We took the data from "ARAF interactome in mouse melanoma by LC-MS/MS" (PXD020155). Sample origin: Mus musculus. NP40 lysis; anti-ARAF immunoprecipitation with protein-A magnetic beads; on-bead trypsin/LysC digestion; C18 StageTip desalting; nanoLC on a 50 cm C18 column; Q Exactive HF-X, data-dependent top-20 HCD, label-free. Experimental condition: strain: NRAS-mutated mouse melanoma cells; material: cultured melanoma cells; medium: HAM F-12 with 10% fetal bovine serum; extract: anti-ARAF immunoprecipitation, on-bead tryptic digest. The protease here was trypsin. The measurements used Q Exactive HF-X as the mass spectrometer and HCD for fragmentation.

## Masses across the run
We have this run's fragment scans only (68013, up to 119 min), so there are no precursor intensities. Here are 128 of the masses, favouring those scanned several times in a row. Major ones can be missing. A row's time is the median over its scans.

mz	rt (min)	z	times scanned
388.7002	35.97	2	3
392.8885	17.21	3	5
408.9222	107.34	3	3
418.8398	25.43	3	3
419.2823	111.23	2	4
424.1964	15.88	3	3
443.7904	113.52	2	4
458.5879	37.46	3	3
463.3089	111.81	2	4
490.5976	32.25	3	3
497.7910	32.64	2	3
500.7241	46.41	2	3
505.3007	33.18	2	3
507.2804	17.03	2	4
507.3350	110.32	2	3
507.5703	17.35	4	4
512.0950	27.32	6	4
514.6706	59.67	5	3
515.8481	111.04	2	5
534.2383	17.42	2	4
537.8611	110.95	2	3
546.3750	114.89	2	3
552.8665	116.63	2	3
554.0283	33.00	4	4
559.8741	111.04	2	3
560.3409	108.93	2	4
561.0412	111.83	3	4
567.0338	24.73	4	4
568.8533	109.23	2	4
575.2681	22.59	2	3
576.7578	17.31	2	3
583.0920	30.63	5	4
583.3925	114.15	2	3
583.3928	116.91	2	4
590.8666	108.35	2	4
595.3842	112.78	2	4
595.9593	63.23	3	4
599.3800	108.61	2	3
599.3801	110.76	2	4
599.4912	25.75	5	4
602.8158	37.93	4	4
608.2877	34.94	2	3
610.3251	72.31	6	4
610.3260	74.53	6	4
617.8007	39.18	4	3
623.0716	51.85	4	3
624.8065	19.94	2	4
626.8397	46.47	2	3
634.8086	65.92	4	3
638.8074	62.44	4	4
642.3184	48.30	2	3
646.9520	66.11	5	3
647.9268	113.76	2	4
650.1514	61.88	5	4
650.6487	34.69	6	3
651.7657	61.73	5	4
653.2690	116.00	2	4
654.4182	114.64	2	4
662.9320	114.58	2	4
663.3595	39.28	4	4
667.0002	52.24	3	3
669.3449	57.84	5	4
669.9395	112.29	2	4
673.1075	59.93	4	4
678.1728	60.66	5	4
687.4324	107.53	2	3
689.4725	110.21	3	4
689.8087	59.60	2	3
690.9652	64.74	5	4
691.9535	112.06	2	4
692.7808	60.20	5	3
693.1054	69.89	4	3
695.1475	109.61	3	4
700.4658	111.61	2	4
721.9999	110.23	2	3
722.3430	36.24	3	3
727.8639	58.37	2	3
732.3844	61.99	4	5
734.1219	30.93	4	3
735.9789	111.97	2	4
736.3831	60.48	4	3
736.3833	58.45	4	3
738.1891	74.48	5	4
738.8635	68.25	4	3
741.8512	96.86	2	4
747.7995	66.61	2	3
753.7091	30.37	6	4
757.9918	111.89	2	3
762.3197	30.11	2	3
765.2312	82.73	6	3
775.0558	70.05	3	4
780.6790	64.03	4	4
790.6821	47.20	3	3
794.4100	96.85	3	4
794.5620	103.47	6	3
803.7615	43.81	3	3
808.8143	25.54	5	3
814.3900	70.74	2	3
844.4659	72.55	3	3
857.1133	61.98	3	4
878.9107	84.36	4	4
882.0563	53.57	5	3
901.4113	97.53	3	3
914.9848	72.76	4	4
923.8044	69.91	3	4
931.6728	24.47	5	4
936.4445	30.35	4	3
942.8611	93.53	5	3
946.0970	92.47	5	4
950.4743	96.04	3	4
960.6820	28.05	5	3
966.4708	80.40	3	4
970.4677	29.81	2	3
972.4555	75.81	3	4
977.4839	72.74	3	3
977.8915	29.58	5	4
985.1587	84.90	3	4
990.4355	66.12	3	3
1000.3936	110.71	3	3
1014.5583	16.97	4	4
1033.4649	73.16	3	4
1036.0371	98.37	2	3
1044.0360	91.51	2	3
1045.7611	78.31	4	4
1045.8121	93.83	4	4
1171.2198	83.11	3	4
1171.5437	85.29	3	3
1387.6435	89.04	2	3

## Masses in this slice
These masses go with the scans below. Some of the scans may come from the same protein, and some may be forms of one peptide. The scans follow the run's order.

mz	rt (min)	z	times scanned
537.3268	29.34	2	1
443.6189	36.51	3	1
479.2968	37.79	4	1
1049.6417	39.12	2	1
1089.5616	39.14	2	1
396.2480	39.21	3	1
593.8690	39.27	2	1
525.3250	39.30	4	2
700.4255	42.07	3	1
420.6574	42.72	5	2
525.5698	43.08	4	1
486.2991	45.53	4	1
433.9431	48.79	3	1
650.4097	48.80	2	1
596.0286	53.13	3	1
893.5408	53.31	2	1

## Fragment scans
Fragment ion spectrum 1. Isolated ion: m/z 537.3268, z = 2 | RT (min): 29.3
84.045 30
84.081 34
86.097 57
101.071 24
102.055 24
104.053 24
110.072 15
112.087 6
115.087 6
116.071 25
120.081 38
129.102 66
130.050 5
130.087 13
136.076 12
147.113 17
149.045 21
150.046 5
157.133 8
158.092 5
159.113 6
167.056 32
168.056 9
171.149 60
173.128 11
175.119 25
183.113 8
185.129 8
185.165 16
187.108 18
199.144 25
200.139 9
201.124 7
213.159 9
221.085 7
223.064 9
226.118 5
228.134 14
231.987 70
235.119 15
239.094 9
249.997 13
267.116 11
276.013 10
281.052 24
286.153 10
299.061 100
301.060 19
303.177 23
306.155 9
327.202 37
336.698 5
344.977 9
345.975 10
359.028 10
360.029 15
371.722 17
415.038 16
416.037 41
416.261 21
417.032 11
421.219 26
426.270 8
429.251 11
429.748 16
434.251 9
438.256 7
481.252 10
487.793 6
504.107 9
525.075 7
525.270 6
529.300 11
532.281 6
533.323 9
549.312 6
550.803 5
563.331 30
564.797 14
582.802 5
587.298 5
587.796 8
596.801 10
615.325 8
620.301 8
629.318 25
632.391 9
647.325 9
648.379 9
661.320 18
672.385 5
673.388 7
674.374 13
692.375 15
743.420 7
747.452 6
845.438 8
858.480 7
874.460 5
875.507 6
Annotation: immonium Q-NH3 (84.045), immonium K-NH3 (84.081), immonium Q (101.071), immonium H (110.072), y1 (116.071), a2 (171.149), y2 (187.108), b2 (199.144), y3-H2O (306.155), b3 (327.202), y4 (421.219), b4 (426.270), y8-NH3++ (429.748), y8++ (438.256), y9++ (487.793), y5-NH3 (532.281), y5 (549.312), y6 (648.379), y7 (747.452), y8-NH3 (858.480), y8 (875.507)
Best hit: VVQVVKPHAP
Conf.: almost certain
Other contenders: none
Source protein: Alpha-ketoglutarate dehydrogenase component 4 (Kgd4, Q9CQX8)

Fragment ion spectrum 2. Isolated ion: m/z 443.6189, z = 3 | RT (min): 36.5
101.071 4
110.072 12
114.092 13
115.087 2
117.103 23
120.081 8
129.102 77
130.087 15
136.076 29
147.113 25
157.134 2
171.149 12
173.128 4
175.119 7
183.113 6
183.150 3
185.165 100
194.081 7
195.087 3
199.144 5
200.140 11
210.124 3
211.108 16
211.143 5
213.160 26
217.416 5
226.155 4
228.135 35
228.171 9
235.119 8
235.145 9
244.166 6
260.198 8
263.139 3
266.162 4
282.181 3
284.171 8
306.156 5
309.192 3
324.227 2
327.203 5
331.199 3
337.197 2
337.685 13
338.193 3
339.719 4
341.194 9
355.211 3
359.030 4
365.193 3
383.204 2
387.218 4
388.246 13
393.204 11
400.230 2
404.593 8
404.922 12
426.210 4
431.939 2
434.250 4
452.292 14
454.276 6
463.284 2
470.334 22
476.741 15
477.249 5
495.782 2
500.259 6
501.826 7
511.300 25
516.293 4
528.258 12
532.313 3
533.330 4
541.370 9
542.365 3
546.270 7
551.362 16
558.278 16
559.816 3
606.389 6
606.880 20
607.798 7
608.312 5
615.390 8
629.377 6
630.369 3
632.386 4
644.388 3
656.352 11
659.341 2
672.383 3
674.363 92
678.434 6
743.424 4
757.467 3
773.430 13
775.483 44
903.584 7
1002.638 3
Annotation: immonium Q (101.071), immonium H (110.072), y1-H2O (129.102), y1-NH3 (130.087), y1 (147.113), a2 (200.140), b2-H2O (210.124), b2-NH3 (211.108), b2 (228.135), y2 (260.198), APL internal (282.181), PHA internal (306.156), b3-H2O (309.192), PLI internal (324.227), b3 (327.203), y6++ (339.719), y7++ (388.246), KPHA internal (434.250), y8++ (452.292), y4 (470.334), y9++ (501.826), PHAPL internal (516.293), y5 (541.370), y10++ (551.362), y11-NH3++ (606.880), y11++ (615.390), PHAPLI internal (629.377), y6 (678.434), y7 (775.483), y8 (903.584), y9 (1002.638)
Best hit: VQVVKPHAPLIK
Conf.: almost certain
Other contenders: none
Source protein: Alpha-ketoglutarate dehydrogenase component 4 (Kgd4, Q9CQX8)

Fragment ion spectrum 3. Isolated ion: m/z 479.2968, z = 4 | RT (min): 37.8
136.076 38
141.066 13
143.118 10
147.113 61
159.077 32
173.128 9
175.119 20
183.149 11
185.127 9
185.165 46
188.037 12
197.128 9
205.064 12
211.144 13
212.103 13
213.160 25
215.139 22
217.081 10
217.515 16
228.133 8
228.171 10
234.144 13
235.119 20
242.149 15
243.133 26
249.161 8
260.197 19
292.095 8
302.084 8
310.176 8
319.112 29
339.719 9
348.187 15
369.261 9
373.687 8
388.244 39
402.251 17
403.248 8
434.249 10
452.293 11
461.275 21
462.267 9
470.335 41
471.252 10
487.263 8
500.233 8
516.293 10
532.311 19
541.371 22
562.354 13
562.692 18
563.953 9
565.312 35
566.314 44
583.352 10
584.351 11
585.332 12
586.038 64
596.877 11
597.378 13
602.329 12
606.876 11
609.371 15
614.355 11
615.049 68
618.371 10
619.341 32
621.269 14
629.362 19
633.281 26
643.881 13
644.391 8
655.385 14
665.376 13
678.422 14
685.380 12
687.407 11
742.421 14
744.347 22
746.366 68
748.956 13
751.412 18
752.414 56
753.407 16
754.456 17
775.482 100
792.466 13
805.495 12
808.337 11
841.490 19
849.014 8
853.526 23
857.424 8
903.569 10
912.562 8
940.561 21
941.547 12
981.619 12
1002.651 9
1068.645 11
Compared with scan 2, the neutral mass is about 585.32 Da heavier. Recurring here: scan 2's y2, y4, y5, y6++, y7, y7++, y8++ and y9.
Annotation: b2-H2O (141.066), y1 (147.113), b2 (159.077), b3-H2O (212.103), y2 (260.197), y6++ (339.719), y7++ (388.244), KPHA internal (434.249), y8++ (452.293), y4 (470.335), b5 (487.263), PHAPL internal (516.293), y5 (541.371), y15+++ (562.354), y15+++ M+1 (562.692), y16+++ (586.038), y11-NH3++ (606.876), y17+++ (615.049), b13++ (687.407), y7 (775.482), y9 (1002.651)
Best hit: ASATRVVQVVKPHAPLIK
Conf.: almost certain
Other contenders: none
Source protein: Alpha-ketoglutarate dehydrogenase component 4 (Kgd4, Q9CQX8)

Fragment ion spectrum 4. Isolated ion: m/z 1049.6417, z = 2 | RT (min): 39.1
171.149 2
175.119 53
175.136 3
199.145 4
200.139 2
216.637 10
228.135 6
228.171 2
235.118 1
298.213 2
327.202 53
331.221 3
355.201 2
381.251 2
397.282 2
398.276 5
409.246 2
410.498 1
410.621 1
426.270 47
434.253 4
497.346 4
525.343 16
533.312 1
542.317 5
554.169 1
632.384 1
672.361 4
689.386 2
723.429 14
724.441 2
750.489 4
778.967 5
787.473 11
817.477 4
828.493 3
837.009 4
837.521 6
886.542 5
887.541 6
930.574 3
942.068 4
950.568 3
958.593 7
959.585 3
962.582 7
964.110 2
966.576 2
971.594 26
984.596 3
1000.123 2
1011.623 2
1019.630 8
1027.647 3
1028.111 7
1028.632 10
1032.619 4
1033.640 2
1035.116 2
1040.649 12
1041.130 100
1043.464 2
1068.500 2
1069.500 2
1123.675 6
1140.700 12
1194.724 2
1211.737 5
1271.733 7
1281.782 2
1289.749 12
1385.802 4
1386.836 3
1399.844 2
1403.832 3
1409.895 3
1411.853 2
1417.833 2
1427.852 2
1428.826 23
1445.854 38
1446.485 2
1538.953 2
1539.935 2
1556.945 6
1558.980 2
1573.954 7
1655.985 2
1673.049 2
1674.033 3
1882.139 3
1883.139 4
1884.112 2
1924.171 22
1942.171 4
Compared with scan 2, the neutral mass is about 769.43 Da heavier. Moved by the same mass, divided by the ion's charge: scan 2's y8++ to 837.009 (y14++ here), y9++ to 886.542 (y15++ here), y11++ to 1000.123 (y17++ here).
Annotation: a2 (171.149), y1 (175.119), b2 (199.145), VQ-CO internal (200.139), VQ internal (228.135), VK internal (228.171), PH internal (235.118), b3 (327.202), y2 (331.221), a4 (398.276), b4-NH3 (409.246), b4 (426.270), KPHA internal (434.253), a5 (497.346), b5 (525.343), y4 (542.317), y5-NH3 (672.361), y5 (689.386), y12++ (723.429), b7 (750.489), y13-NH3++ (778.967), y13++ (787.473), y6 (817.477), y14-NH3++ (828.493), y14++ (837.009), y15++ (886.542), b8 (887.541), y7 (930.574), y16-NH3++ (942.068), y16++ (950.568), b9 (958.593), b17++ (962.582), y17++ (1000.123), p-H2O++ (1040.649), p-NH3++ (1041.130), y9-NH3 (1123.675), y9 (1140.700), y10-NH3 (1194.724), y10 (1211.737), b12 (1281.782), b13 (1409.895), y12-NH3 (1428.826), y12 (1445.854), b14-H2O (1538.953), b14-NH3 (1539.935), b14 (1556.945), y13 (1573.954), y14-NH3 (1655.985), y16-NH3 (1883.139), b17 (1924.171)
Best hit: VVQVVKPHAPLIKFPNRR
Conf.: almost certain
Other contenders: none
Source protein: Alpha-ketoglutarate dehydrogenase component 4 (Kgd4, Q9CQX8)

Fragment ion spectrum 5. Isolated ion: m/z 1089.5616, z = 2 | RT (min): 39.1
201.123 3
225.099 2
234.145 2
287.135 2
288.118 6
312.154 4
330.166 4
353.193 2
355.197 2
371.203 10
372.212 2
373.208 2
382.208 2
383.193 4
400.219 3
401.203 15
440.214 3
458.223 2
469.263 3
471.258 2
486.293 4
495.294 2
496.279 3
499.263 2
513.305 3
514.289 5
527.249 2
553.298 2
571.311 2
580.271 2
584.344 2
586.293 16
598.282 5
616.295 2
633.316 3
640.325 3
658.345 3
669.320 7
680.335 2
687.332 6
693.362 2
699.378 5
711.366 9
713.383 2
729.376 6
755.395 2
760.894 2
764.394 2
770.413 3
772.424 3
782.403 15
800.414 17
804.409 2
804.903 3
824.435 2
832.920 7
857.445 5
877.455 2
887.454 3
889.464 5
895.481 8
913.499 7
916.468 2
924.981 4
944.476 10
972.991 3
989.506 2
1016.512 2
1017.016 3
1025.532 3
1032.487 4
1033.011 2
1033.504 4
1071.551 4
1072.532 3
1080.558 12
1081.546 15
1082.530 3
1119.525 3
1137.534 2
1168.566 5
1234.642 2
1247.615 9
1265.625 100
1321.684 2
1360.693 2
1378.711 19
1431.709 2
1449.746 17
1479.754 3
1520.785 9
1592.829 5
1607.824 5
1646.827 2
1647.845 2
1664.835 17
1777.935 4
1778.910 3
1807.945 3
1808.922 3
Annotation: b2 (201.123), SH internal (225.099), y2 (234.145), GSAA internal (287.135), SEA internal (288.118), b3-H2O (312.154), b3 (330.166), y3-H2O (353.193), y3 (371.203), a4 (373.208), b4-H2O (383.193), AISQ internal (400.219), b4 (401.203), a5 (486.293), b5-H2O (496.279), y4 (499.263), b5 (514.289), b6-H2O (553.298), b6 (571.311), y5 (586.293), y12++ (633.316), b7-H2O (640.325), b7 (658.345), y6 (699.378), b8-H2O (711.366), b8 (729.376), y15++ (760.894), y7 (770.413), a9 (772.424), b9-H2O (782.403), b9 (800.414), y16++ (804.409), y17++ (832.920), y8 (857.445), y18++ (889.464), b10-H2O (895.481), b10 (913.499), y19-NH3++ (916.468), y19++ (924.981), y9 (944.476), b20++ (972.991), y20++ (989.506), b21++ (1016.512), b21++ M+1 (1017.016), y21++ (1033.011), y21++ M+1 (1033.504), p-H2O++ (1080.558), y10 (1081.546), y11 (1168.566), b13 (1234.642), y12-H2O (1247.615), y12 (1265.625), b14 (1321.684), y13-H2O (1360.693), y13 (1378.711), y14 (1449.746), b16 (1479.754), y15 (1520.785), b17 (1592.829), y16 (1607.824), y17-H2O (1646.827), y17 (1664.835), y18 (1777.935)
Best hit: LSEALGSAALPSHSSAISQHSK
Conf.: almost certain
Other contenders: none
Source protein: a variant or close relative of Alpha-ketoglutarate dehydrogenase component 4 (Kgd4, Q9CQX8)

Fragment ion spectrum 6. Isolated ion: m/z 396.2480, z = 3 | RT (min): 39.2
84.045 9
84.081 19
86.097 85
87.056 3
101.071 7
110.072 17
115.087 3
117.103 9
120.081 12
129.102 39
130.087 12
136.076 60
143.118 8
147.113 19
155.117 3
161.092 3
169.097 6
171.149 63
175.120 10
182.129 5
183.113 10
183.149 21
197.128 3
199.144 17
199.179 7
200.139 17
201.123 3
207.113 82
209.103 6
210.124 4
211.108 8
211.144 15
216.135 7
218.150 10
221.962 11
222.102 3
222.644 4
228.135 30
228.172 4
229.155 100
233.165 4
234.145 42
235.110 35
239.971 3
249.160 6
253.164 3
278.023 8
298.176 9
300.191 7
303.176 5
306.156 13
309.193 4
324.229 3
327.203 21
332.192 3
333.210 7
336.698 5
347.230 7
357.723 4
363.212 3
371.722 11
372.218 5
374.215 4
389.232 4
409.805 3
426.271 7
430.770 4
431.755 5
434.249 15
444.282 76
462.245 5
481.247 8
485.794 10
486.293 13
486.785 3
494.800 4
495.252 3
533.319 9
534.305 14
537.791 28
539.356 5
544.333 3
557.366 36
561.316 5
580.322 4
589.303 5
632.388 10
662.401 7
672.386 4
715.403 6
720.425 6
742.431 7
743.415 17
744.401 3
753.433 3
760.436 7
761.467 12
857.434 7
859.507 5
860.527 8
Relative to scan 1, this peptide measures about 113.08 Da heavier. Shared peaks include scan 1's b2, b3 and b4. Shifted by that mass: scan 1's y1 to 229.155 (y2 here), y2 to 300.191 (y3 here), y4 to 534.305 (y5 here), y5 to 662.401 (y6 here), y6 to 761.467 (y7 here).
Annotation: immonium Q-NH3 (84.045), immonium K-NH3 (84.081), immonium L/I (86.097), immonium Q (101.071), immonium H (110.072), a2 (171.149), b2 (199.144), y2-H2O (211.144), y2 (229.155), y3 (300.191), PHA internal (306.156), b3-H2O (309.193), b3 (327.203), KPH internal (363.212), b4 (426.271), y8++ (430.770), KPHA internal (434.249), b8++ (444.282), y9-NH3++ (486.293), y9++ (494.800), y5 (534.305), y10++ (544.333), y6 (662.401), y7 (761.467), y8 (860.527)
Best hit: VVQVVKPHAPL
Conf.: almost certain
Other contenders: none
Source protein: Alpha-ketoglutarate dehydrogenase component 4 (Kgd4, Q9CQX8)

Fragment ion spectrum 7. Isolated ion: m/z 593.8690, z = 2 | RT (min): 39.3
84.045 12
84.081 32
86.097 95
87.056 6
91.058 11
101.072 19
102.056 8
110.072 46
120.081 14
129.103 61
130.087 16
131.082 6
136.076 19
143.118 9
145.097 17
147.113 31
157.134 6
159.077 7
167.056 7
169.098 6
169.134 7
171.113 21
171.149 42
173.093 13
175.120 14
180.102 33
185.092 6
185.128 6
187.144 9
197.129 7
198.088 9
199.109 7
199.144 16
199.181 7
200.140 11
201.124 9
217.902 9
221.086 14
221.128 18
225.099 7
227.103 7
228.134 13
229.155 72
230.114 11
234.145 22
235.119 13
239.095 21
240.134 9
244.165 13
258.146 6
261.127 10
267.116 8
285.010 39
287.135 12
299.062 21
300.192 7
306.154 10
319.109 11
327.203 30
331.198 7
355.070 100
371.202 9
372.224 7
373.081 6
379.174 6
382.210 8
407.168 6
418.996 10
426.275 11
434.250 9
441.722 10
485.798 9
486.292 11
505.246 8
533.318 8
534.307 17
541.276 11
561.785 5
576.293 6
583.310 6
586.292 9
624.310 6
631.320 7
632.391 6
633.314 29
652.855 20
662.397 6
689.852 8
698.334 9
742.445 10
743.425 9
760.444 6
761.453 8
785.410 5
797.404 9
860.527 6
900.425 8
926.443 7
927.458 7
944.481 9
The same neutral mass as scan 6, at another charge and at about the same time. Recurring here: that scan's b2, b3, b4, y2, y3, y5, y6 and y8.
Annotation: immonium Q-NH3 (84.045), immonium K-NH3 (84.081), immonium L/I (86.097), immonium Q (101.072), immonium H (110.072), a2 (171.149), b2 (199.144), y2 (229.155), y3 (300.192), PHA internal (306.154), b3 (327.203), b4 (426.275), KPHA internal (434.250), y9-NH3++ (486.292), y5 (534.307), y6 (662.397), y8 (860.527)
Best hit: VVQVVKPHAPL
Conf.: about even
Other contenders: none
Source protein: Alpha-ketoglutarate dehydrogenase component 4 (Kgd4, Q9CQX8), if the peptide is right

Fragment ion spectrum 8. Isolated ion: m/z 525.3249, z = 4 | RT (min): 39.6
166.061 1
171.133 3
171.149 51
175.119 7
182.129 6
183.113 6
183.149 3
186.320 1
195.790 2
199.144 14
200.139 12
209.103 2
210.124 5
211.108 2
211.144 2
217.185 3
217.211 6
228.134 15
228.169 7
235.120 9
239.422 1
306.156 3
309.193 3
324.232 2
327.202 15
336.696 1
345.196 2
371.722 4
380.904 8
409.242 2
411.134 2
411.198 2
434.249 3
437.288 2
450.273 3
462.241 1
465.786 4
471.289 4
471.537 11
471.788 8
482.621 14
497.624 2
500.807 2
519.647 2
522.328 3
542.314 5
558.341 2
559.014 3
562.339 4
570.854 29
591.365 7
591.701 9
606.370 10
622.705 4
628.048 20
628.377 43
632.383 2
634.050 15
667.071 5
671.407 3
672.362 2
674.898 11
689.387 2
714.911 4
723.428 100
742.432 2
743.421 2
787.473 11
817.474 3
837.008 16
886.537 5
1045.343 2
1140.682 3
Same neutral mass as scan 4, in a different charge state. The peaks in common include scan 4's y4, y5, y6, y9, y12++, y13++, y14++ and y15++.
Annotation: a2 (171.149), y1 (175.119), PL-CO internal (183.149), b2 (199.144), VQ-CO internal (200.139), HA internal (209.103), PL internal (211.144), VQ internal (228.134), VK internal (228.169), PH internal (235.120), PHA internal (306.156), b3-H2O (309.193), b3 (327.202), y5++ (345.196), y9+++ (380.904), y6++ (409.242), KPHA internal (434.249), y11+++ (450.273), y7++ (465.786), b9-NH3++ (471.289), y12+++ (482.621), y8++ (522.328), y4 (542.314), y14+++ (558.341), y9-NH3++ (562.339), y9++ (570.854), y15+++ (591.365), y15+++ M+1 (591.701), y10++ (606.370), y16+++ (634.050), y17+++ (667.071), y5-NH3 (672.362), y11++ (674.898), y5 (689.387), y12-NH3++ (714.911), y12++ (723.428), y13++ (787.473), y6 (817.474), y14++ (837.008), y15++ (886.537), y9 (1140.682)
Best hit: VVQVVKPHAPLIKFPNRR
Conf.: almost certain
Other contenders: none
Source protein: Alpha-ketoglutarate dehydrogenase component 4 (Kgd4, Q9CQX8)

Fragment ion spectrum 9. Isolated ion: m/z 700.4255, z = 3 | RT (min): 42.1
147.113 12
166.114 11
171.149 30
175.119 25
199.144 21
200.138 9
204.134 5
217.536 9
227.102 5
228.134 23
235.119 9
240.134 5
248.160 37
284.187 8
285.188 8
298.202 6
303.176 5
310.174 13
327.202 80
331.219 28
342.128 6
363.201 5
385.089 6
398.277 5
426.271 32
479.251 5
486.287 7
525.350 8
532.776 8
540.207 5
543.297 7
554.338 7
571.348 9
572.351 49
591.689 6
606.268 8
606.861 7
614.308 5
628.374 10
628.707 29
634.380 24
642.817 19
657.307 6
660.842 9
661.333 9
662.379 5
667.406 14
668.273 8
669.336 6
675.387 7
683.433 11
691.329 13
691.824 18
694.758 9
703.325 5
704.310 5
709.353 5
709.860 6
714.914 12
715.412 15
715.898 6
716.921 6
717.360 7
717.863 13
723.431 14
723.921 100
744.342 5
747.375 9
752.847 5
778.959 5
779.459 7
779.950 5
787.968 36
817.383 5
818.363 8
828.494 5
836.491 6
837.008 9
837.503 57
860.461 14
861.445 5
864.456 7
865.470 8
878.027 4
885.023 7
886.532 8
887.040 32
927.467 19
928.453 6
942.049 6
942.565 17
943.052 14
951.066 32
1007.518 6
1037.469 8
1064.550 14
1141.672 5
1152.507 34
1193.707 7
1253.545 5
Against scan 8, this peptide measures about 0.98 Da heavier. The peaks in common include that scan's b2, b3 and y1. Moved by the same mass, divided by the ion's charge: scan 8's y4 to 543.297, y9 to 1141.672, y9++ to 571.348, y10++ to 606.861, y11++ to 675.387.
Annotation: y2++ (166.114), a2 (171.149), y1 (175.119), b2 (199.144), VQ-CO internal (200.138), VQ internal (228.134), PH internal (235.119), b3-NH3 (310.174), b3 (327.202), y2 (331.219), a4 (398.277), b4 (426.271), y4 (543.297), y9++ (571.348), y15+++ (591.689), y10++ (606.861), y16+++ (634.380), y17+++ (667.406), y11++ (675.387), p-NH3+++ (694.758), y12-NH3++ (715.412), y12++ (723.921), y13-NH3++ (779.459), y13++ (787.968), y14++ (837.503), b16++ (885.023), y15++ (887.040), y16-NH3++ (942.565), y16++ (951.066), y9 (1141.672)
Best hit: VVQVVKPHAPLIKFPN[+0.9840]RR
Conf.: almost certain
Other contenders: none
Source protein: Alpha-ketoglutarate dehydrogenase component 4 (Kgd4, Q9CQX8)

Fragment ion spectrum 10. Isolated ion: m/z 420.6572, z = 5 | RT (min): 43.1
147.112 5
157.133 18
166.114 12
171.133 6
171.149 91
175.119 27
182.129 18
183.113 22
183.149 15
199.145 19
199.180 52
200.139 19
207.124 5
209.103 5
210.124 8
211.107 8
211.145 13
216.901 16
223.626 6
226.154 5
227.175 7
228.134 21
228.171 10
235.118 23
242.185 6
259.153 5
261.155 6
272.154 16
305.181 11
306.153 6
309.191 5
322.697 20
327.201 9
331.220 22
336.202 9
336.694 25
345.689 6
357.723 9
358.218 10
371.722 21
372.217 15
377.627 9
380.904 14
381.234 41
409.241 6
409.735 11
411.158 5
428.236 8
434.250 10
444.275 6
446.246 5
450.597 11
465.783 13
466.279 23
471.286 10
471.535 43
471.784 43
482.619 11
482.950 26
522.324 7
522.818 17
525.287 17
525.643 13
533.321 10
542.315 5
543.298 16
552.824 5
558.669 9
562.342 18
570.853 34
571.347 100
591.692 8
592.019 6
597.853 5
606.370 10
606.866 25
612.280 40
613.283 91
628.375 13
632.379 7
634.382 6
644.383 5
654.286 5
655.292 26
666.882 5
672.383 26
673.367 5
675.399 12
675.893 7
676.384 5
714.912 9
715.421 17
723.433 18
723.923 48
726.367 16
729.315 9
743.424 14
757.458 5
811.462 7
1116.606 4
The same neutral mass as scan 9, in a different charge state. Shared peaks include scan 9's y2++, y4, y9++, y10++, y11++, y12++, y15+++ and y16+++.
Annotation: y2++ (166.114), a2 (171.149), y1 (175.119), b2 (199.145), y3++ (223.626), y4++ (272.154), b3-H2O (309.191), b3 (327.201), y2 (331.220), y5++ (345.689), y9+++ (381.234), b4-NH3 (409.241), y6++ (409.735), y3-H2O (428.236), KPHA internal (434.250), b8++ (444.275), y3 (446.246), y11+++ (450.597), y7++ (466.279), b9-NH3++ (471.286), y12+++ (482.950), y8++ (522.818), y4-H2O (525.287), y13+++ (525.643), y4 (543.298), y14+++ (558.669), y9++ (571.347), y15+++ (591.692), y10++ (606.866), y16+++ (634.382), y11-NH3++ (666.882), y11++ (675.399), y12++ (723.923)
Best hit: VVQVVKPHAPLIKFPN[+0.9840]RR
Conf.: almost certain
Other contenders: none
Source protein: Alpha-ketoglutarate dehydrogenase component 4 (Kgd4, Q9CQX8)

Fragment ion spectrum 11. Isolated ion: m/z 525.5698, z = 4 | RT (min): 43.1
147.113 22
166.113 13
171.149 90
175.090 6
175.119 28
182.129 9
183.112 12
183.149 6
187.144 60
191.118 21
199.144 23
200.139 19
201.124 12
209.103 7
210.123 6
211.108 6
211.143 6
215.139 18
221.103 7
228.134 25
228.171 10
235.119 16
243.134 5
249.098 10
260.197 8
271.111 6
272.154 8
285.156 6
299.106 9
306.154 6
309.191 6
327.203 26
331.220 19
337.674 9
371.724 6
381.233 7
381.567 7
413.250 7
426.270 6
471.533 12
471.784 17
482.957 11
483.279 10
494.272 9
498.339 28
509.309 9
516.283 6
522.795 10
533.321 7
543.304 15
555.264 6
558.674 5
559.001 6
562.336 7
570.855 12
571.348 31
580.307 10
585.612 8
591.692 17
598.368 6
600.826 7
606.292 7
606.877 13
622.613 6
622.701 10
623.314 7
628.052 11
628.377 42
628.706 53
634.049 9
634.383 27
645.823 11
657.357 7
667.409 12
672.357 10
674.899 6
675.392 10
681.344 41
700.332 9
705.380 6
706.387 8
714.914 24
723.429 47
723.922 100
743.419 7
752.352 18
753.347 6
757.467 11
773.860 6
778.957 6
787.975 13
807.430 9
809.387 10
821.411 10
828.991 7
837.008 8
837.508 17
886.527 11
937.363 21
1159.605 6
The same neutral mass as scan 10, at another charge and at about the same time. Recurring here: scan 10's y9++, y9+++, y11++, y12++, y12+++, y14+++, y15+++ and y16+++.
Annotation: y2++ (166.113), a2 (171.149), y1 (175.119), b2 (199.144), y4++ (272.154), PHA internal (306.154), b3-H2O (309.191), b3 (327.203), y2 (331.220), y9+++ (381.233), y9+++ M+1 (381.567), b4 (426.270), y12+++ (482.957), y4 (543.304), y14+++ (558.674), y9++ (571.348), y15+++ (591.692), y16+++ (634.383), y17+++ (667.409), y11++ (675.392), y12++ (723.922), y13++ (787.975), y14-NH3++ (828.991), y14++ (837.508)
Best hit: VVQVVKPHAPLIKFPN[+0.9840]RR
Conf.: almost certain
Other contenders: none
Source protein: Alpha-ketoglutarate dehydrogenase component 4 (Kgd4, Q9CQX8)

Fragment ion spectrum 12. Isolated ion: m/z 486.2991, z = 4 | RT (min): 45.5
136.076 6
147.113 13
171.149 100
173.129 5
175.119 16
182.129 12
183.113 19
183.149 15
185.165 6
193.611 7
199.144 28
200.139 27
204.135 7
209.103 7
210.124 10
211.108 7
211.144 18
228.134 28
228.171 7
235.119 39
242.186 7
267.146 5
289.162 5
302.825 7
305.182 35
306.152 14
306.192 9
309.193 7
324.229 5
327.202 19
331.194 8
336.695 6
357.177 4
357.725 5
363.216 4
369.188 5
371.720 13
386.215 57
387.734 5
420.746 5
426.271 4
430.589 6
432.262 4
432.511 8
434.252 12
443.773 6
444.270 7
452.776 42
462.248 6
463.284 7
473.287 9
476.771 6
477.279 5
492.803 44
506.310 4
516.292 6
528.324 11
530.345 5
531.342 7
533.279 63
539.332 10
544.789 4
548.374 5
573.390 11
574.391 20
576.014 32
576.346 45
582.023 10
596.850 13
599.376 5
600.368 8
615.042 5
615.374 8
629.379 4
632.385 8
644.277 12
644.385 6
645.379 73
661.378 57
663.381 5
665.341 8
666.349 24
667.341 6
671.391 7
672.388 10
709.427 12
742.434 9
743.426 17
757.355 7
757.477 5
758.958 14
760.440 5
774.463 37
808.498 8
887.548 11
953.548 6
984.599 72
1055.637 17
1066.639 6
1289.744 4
Against scan 4, this peptide measures about 156.10 Da lighter. Recurring here: scan 4's b2, b3, b4, b8 and y1. Moved by the same mass: that scan's y4 to 386.215 (y3 here), y5 to 533.279 (y4 here), y6 to 661.378 (y5 here), y7 to 774.463 (y6 here), y9 to 984.599 (y8 here).
Annotation: a2 (171.149), y1 (175.119), PL-CO internal (183.149), y3++ (193.611), b2 (199.144), VQ-CO internal (200.139), HA internal (209.103), PL internal (211.144), VQ internal (228.134), VK internal (228.171), PH internal (235.119), IK internal (242.186), y4++ (267.146), y2 (289.162), b3-H2O (309.193), PLI internal (324.229), b3 (327.202), y5++ (331.194), KPH internal (363.216), y3-NH3 (369.188), y3 (386.215), y6++ (387.734), b4 (426.271), y11+++ (430.589), KPHA internal (434.252), y12+++ (473.287), y8++ (492.803), y13+++ (506.310), PHAPL internal (516.292), b10++ (528.324), y4 (533.279), y14+++ (539.332), b11-NH3++ (576.346), y15+++ (582.023), y10++ (596.850), y16+++ (615.042), y16+++ M+1 (615.374), PHAPLI internal (629.379), y11++ (645.379), y5 (661.378), y12++ (709.427), y13++ (758.958), y6 (774.463), y14++ (808.498), b8 (887.548), y8 (984.599), b10 (1055.637), y11 (1289.744)
Best hit: VVQVVKPHAPLIKFPNR
Conf.: almost certain
Other contenders: none
Source protein: Alpha-ketoglutarate dehydrogenase component 4 (Kgd4, Q9CQX8)

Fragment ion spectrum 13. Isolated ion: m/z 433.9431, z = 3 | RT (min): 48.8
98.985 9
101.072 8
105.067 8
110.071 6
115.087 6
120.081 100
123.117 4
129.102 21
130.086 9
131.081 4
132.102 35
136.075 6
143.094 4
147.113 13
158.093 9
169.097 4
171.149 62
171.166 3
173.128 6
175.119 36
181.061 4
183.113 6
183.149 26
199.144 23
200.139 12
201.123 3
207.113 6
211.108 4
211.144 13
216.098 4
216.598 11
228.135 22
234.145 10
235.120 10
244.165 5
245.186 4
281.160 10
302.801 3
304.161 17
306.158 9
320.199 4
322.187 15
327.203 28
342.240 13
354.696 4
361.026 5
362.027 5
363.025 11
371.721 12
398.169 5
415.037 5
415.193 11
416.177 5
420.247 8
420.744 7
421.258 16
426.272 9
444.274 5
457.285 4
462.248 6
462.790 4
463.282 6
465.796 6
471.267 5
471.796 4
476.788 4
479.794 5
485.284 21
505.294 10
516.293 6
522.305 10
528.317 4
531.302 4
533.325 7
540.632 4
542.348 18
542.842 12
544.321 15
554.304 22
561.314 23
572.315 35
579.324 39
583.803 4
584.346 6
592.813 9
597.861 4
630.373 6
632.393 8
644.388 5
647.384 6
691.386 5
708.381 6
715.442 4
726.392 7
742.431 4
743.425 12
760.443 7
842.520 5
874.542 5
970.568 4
Relative to scan 6, this peptide measures about 113.09 Da heavier. Recurring here: scan 6's b2, b3, b4 and b8++. Moved by the same mass: scan 6's y2 to 342.240 (y3 here), y5 to 647.384 (y6 here), y7 to 874.542 (y8 here).
Annotation: immonium Q (101.072), immonium H (110.071), y1 (132.102), a2 (171.149), b2 (199.144), y2 (245.186), b3 (327.203), y3 (342.240), b4 (426.272), b8++ (444.274), b9++ (479.794), b10++ (528.317), y6 (647.384), y8 (874.542)
Best hit: VVQVVKPHAPLI
Conf.: almost certain
Other contenders: none
Source protein: Alpha-ketoglutarate dehydrogenase component 4 (Kgd4, Q9CQX8)

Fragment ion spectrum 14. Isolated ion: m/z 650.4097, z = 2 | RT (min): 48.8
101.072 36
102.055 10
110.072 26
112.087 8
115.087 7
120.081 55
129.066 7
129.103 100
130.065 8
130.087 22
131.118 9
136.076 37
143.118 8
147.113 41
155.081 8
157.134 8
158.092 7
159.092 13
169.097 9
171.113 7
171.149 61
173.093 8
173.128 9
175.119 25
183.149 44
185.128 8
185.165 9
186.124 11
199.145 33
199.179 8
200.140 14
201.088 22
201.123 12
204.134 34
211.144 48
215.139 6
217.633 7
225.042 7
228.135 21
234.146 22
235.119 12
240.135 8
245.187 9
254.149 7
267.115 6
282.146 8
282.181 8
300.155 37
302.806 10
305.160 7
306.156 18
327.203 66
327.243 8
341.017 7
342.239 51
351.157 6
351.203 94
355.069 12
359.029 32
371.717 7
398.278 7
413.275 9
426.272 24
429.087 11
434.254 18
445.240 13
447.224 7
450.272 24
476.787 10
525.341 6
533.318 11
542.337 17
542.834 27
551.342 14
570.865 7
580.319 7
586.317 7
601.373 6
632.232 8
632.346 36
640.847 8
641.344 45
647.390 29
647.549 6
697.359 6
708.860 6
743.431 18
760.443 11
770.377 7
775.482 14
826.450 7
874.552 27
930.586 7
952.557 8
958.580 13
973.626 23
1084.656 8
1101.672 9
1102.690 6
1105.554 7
Same neutral mass as scan 13, in a different charge state and at about the same time. The peaks in common include that scan's b2, b3, b4, y2, y3, y6 and y8.
Annotation: immonium Q (101.072), immonium H (110.072), a2 (171.149), b2 (199.145), y2 (245.187), APL internal (282.181), PHA internal (306.156), b3 (327.203), y3 (342.239), a4 (398.278), y4 (413.275), b4 (426.272), KPHA internal (434.254), b5 (525.341), y10-NH3++ (542.834), y10++ (551.342), y6 (647.390), y7 (775.482), y8 (874.552), a9 (930.586), b9 (958.580), y9 (973.626), y10-NH3 (1084.656), y10 (1101.672)
Best hit: VVQVVKPHAPLI
Conf.: almost certain
Other contenders: none
Source protein: Alpha-ketoglutarate dehydrogenase component 4 (Kgd4, Q9CQX8)

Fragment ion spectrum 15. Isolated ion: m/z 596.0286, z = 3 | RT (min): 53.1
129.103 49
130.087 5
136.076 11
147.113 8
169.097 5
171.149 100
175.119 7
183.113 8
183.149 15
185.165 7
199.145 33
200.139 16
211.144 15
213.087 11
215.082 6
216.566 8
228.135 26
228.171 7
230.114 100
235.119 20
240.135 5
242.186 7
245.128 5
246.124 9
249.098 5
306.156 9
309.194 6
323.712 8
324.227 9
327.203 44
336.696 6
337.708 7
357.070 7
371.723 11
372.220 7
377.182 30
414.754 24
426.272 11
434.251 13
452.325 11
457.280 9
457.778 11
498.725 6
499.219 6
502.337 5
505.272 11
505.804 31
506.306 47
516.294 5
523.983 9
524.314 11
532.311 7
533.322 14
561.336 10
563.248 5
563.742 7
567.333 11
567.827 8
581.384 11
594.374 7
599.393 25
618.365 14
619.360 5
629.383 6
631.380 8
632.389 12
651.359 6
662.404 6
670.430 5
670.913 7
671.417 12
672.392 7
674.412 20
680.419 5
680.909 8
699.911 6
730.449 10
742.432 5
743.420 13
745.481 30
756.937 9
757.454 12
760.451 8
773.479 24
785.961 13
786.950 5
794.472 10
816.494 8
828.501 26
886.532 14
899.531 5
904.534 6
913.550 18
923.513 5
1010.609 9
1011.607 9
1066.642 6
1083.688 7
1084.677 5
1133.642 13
Compared with scan 12, this peptide measures about 156.10 Da lighter. Shared peaks include that scan's b2, b3 and b4. Shifted by that mass: scan 12's y3 to 230.114 (y2 here), y4 to 377.182 (y3 here), y5 to 505.272 (y4 here), y6 to 618.365 (y5 here), y8 to 828.501 (y7 here).
Annotation: a2 (171.149), b2 (199.145), y2-NH3 (213.087), y2 (230.114), PHA internal (306.156), b3-H2O (309.194), PLI internal (324.227), b3 (327.203), y3 (377.182), y7++ (414.754), b4 (426.272), KPHA internal (434.251), PLIK internal (452.325), LIKF internal (502.337), y4 (505.272), PHAPL internal (516.294), y10++ (567.333), PLIKF internal (599.393), y5 (618.365), y11++ (631.380), y12-NH3++ (672.392), y12++ (680.909), y13++ (730.449), y14-NH3++ (785.961), y14++ (794.472), y7 (828.501), y8 (899.531), y10 (1133.642)
Best hit: VVQVVKPHAPLIKFPN
Conf.: almost certain
Other contenders: none
Source protein: Alpha-ketoglutarate dehydrogenase component 4 (Kgd4, Q9CQX8)

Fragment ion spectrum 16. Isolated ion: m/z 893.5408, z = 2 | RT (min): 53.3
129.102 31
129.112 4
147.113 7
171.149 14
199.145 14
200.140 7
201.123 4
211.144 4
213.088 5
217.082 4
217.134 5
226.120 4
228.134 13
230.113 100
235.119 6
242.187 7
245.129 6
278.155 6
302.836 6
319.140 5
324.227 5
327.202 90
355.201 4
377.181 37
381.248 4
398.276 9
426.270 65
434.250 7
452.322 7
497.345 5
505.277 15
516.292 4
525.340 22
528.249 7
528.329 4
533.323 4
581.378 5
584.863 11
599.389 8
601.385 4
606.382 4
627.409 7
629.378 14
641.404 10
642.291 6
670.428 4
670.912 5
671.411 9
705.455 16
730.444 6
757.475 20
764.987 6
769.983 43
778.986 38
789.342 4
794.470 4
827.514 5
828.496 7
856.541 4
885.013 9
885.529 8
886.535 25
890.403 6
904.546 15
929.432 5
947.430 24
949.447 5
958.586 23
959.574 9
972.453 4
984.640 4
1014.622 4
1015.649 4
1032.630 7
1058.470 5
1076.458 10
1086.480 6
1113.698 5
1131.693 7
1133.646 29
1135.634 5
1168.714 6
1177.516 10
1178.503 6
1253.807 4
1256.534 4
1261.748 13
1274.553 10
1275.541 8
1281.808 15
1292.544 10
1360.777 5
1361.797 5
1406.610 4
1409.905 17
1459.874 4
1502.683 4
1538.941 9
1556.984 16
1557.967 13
The same neutral mass as scan 15, in a different charge state and at about the same time. Recurring here: that scan's b4, y2, y3, y4, y7, y10, y13++ and y14++.
Annotation: a2 (171.149), b2 (199.145), VQ-CO internal (200.140), PL internal (211.144), y2-NH3 (213.088), FP-CO internal (217.134), VQ internal (228.134), y2 (230.113), PH internal (235.119), IK internal (242.187), FP internal (245.129), PLI internal (324.227), b3 (327.202), y3 (377.181), a4 (398.276), b4 (426.270), KPHA internal (434.250), PLIK internal (452.322), a5 (497.345), y4 (505.277), PHAPL internal (516.292), b5 (525.340), b10++ (528.329), b11++ (584.863), PLIKF internal (599.389), PHAPLI internal (629.378), b12++ (641.404), b13++ (705.455), y13++ (730.444), b14-H2O++ (769.983), b14++ (778.986), y14++ (794.470), b15++ (827.514), y7 (828.496), b9 (958.586), y10 (1133.646), b11 (1168.714), a12 (1253.807), y11 (1261.748), b12 (1281.808), b13 (1409.905), y13 (1459.874), b14-H2O (1538.941), b14 (1556.984)
Best hit: VVQVVKPHAPLIKFPN
Conf.: almost certain
Other contenders: none
Source protein: Alpha-ketoglutarate dehydrogenase component 4 (Kgd4, Q9CQX8)

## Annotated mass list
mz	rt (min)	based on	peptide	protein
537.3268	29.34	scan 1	VVQVVKPHAP	Kgd4
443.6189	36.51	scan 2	VQVVKPHAPLIK	Kgd4
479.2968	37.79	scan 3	ASATRVVQVVKPHAPLIK	Kgd4
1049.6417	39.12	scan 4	VVQVVKPHAPLIKFPNRR	Kgd4
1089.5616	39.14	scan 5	LSEALGSAALPSHSSAISQHSK	a variant or close relative of Kgd4
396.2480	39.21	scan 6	VVQVVKPHAPL	Kgd4
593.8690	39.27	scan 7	VVQVVKPHAPL (uncertain)	Kgd4, if the peptide is right
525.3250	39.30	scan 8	VVQVVKPHAPLIKFPNRR	Kgd4
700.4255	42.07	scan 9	VVQVVKPHAPLIKFPN[+0.9840]RR	Kgd4
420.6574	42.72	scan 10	VVQVVKPHAPLIKFPN[+0.9840]RR	Kgd4
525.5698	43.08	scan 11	VVQVVKPHAPLIKFPN[+0.9840]RR	Kgd4
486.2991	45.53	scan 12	VVQVVKPHAPLIKFPNR	Kgd4
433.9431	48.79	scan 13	VVQVVKPHAPLI	Kgd4
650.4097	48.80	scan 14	VVQVVKPHAPLI	Kgd4
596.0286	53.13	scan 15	VVQVVKPHAPLIKFPN	Kgd4
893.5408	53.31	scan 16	VVQVVKPHAPLIKFPN	Kgd4

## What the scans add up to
- Scans 1, 2, 3, 4, 5, 6, 8, 9, 10, 11, 12, 13, 14, 15 and 16: 9 peptides of Alpha-ketoglutarate dehydrogenase component 4 (Kgd4, Q9CQX8) or of its close relatives. Scan 7 may belong here too.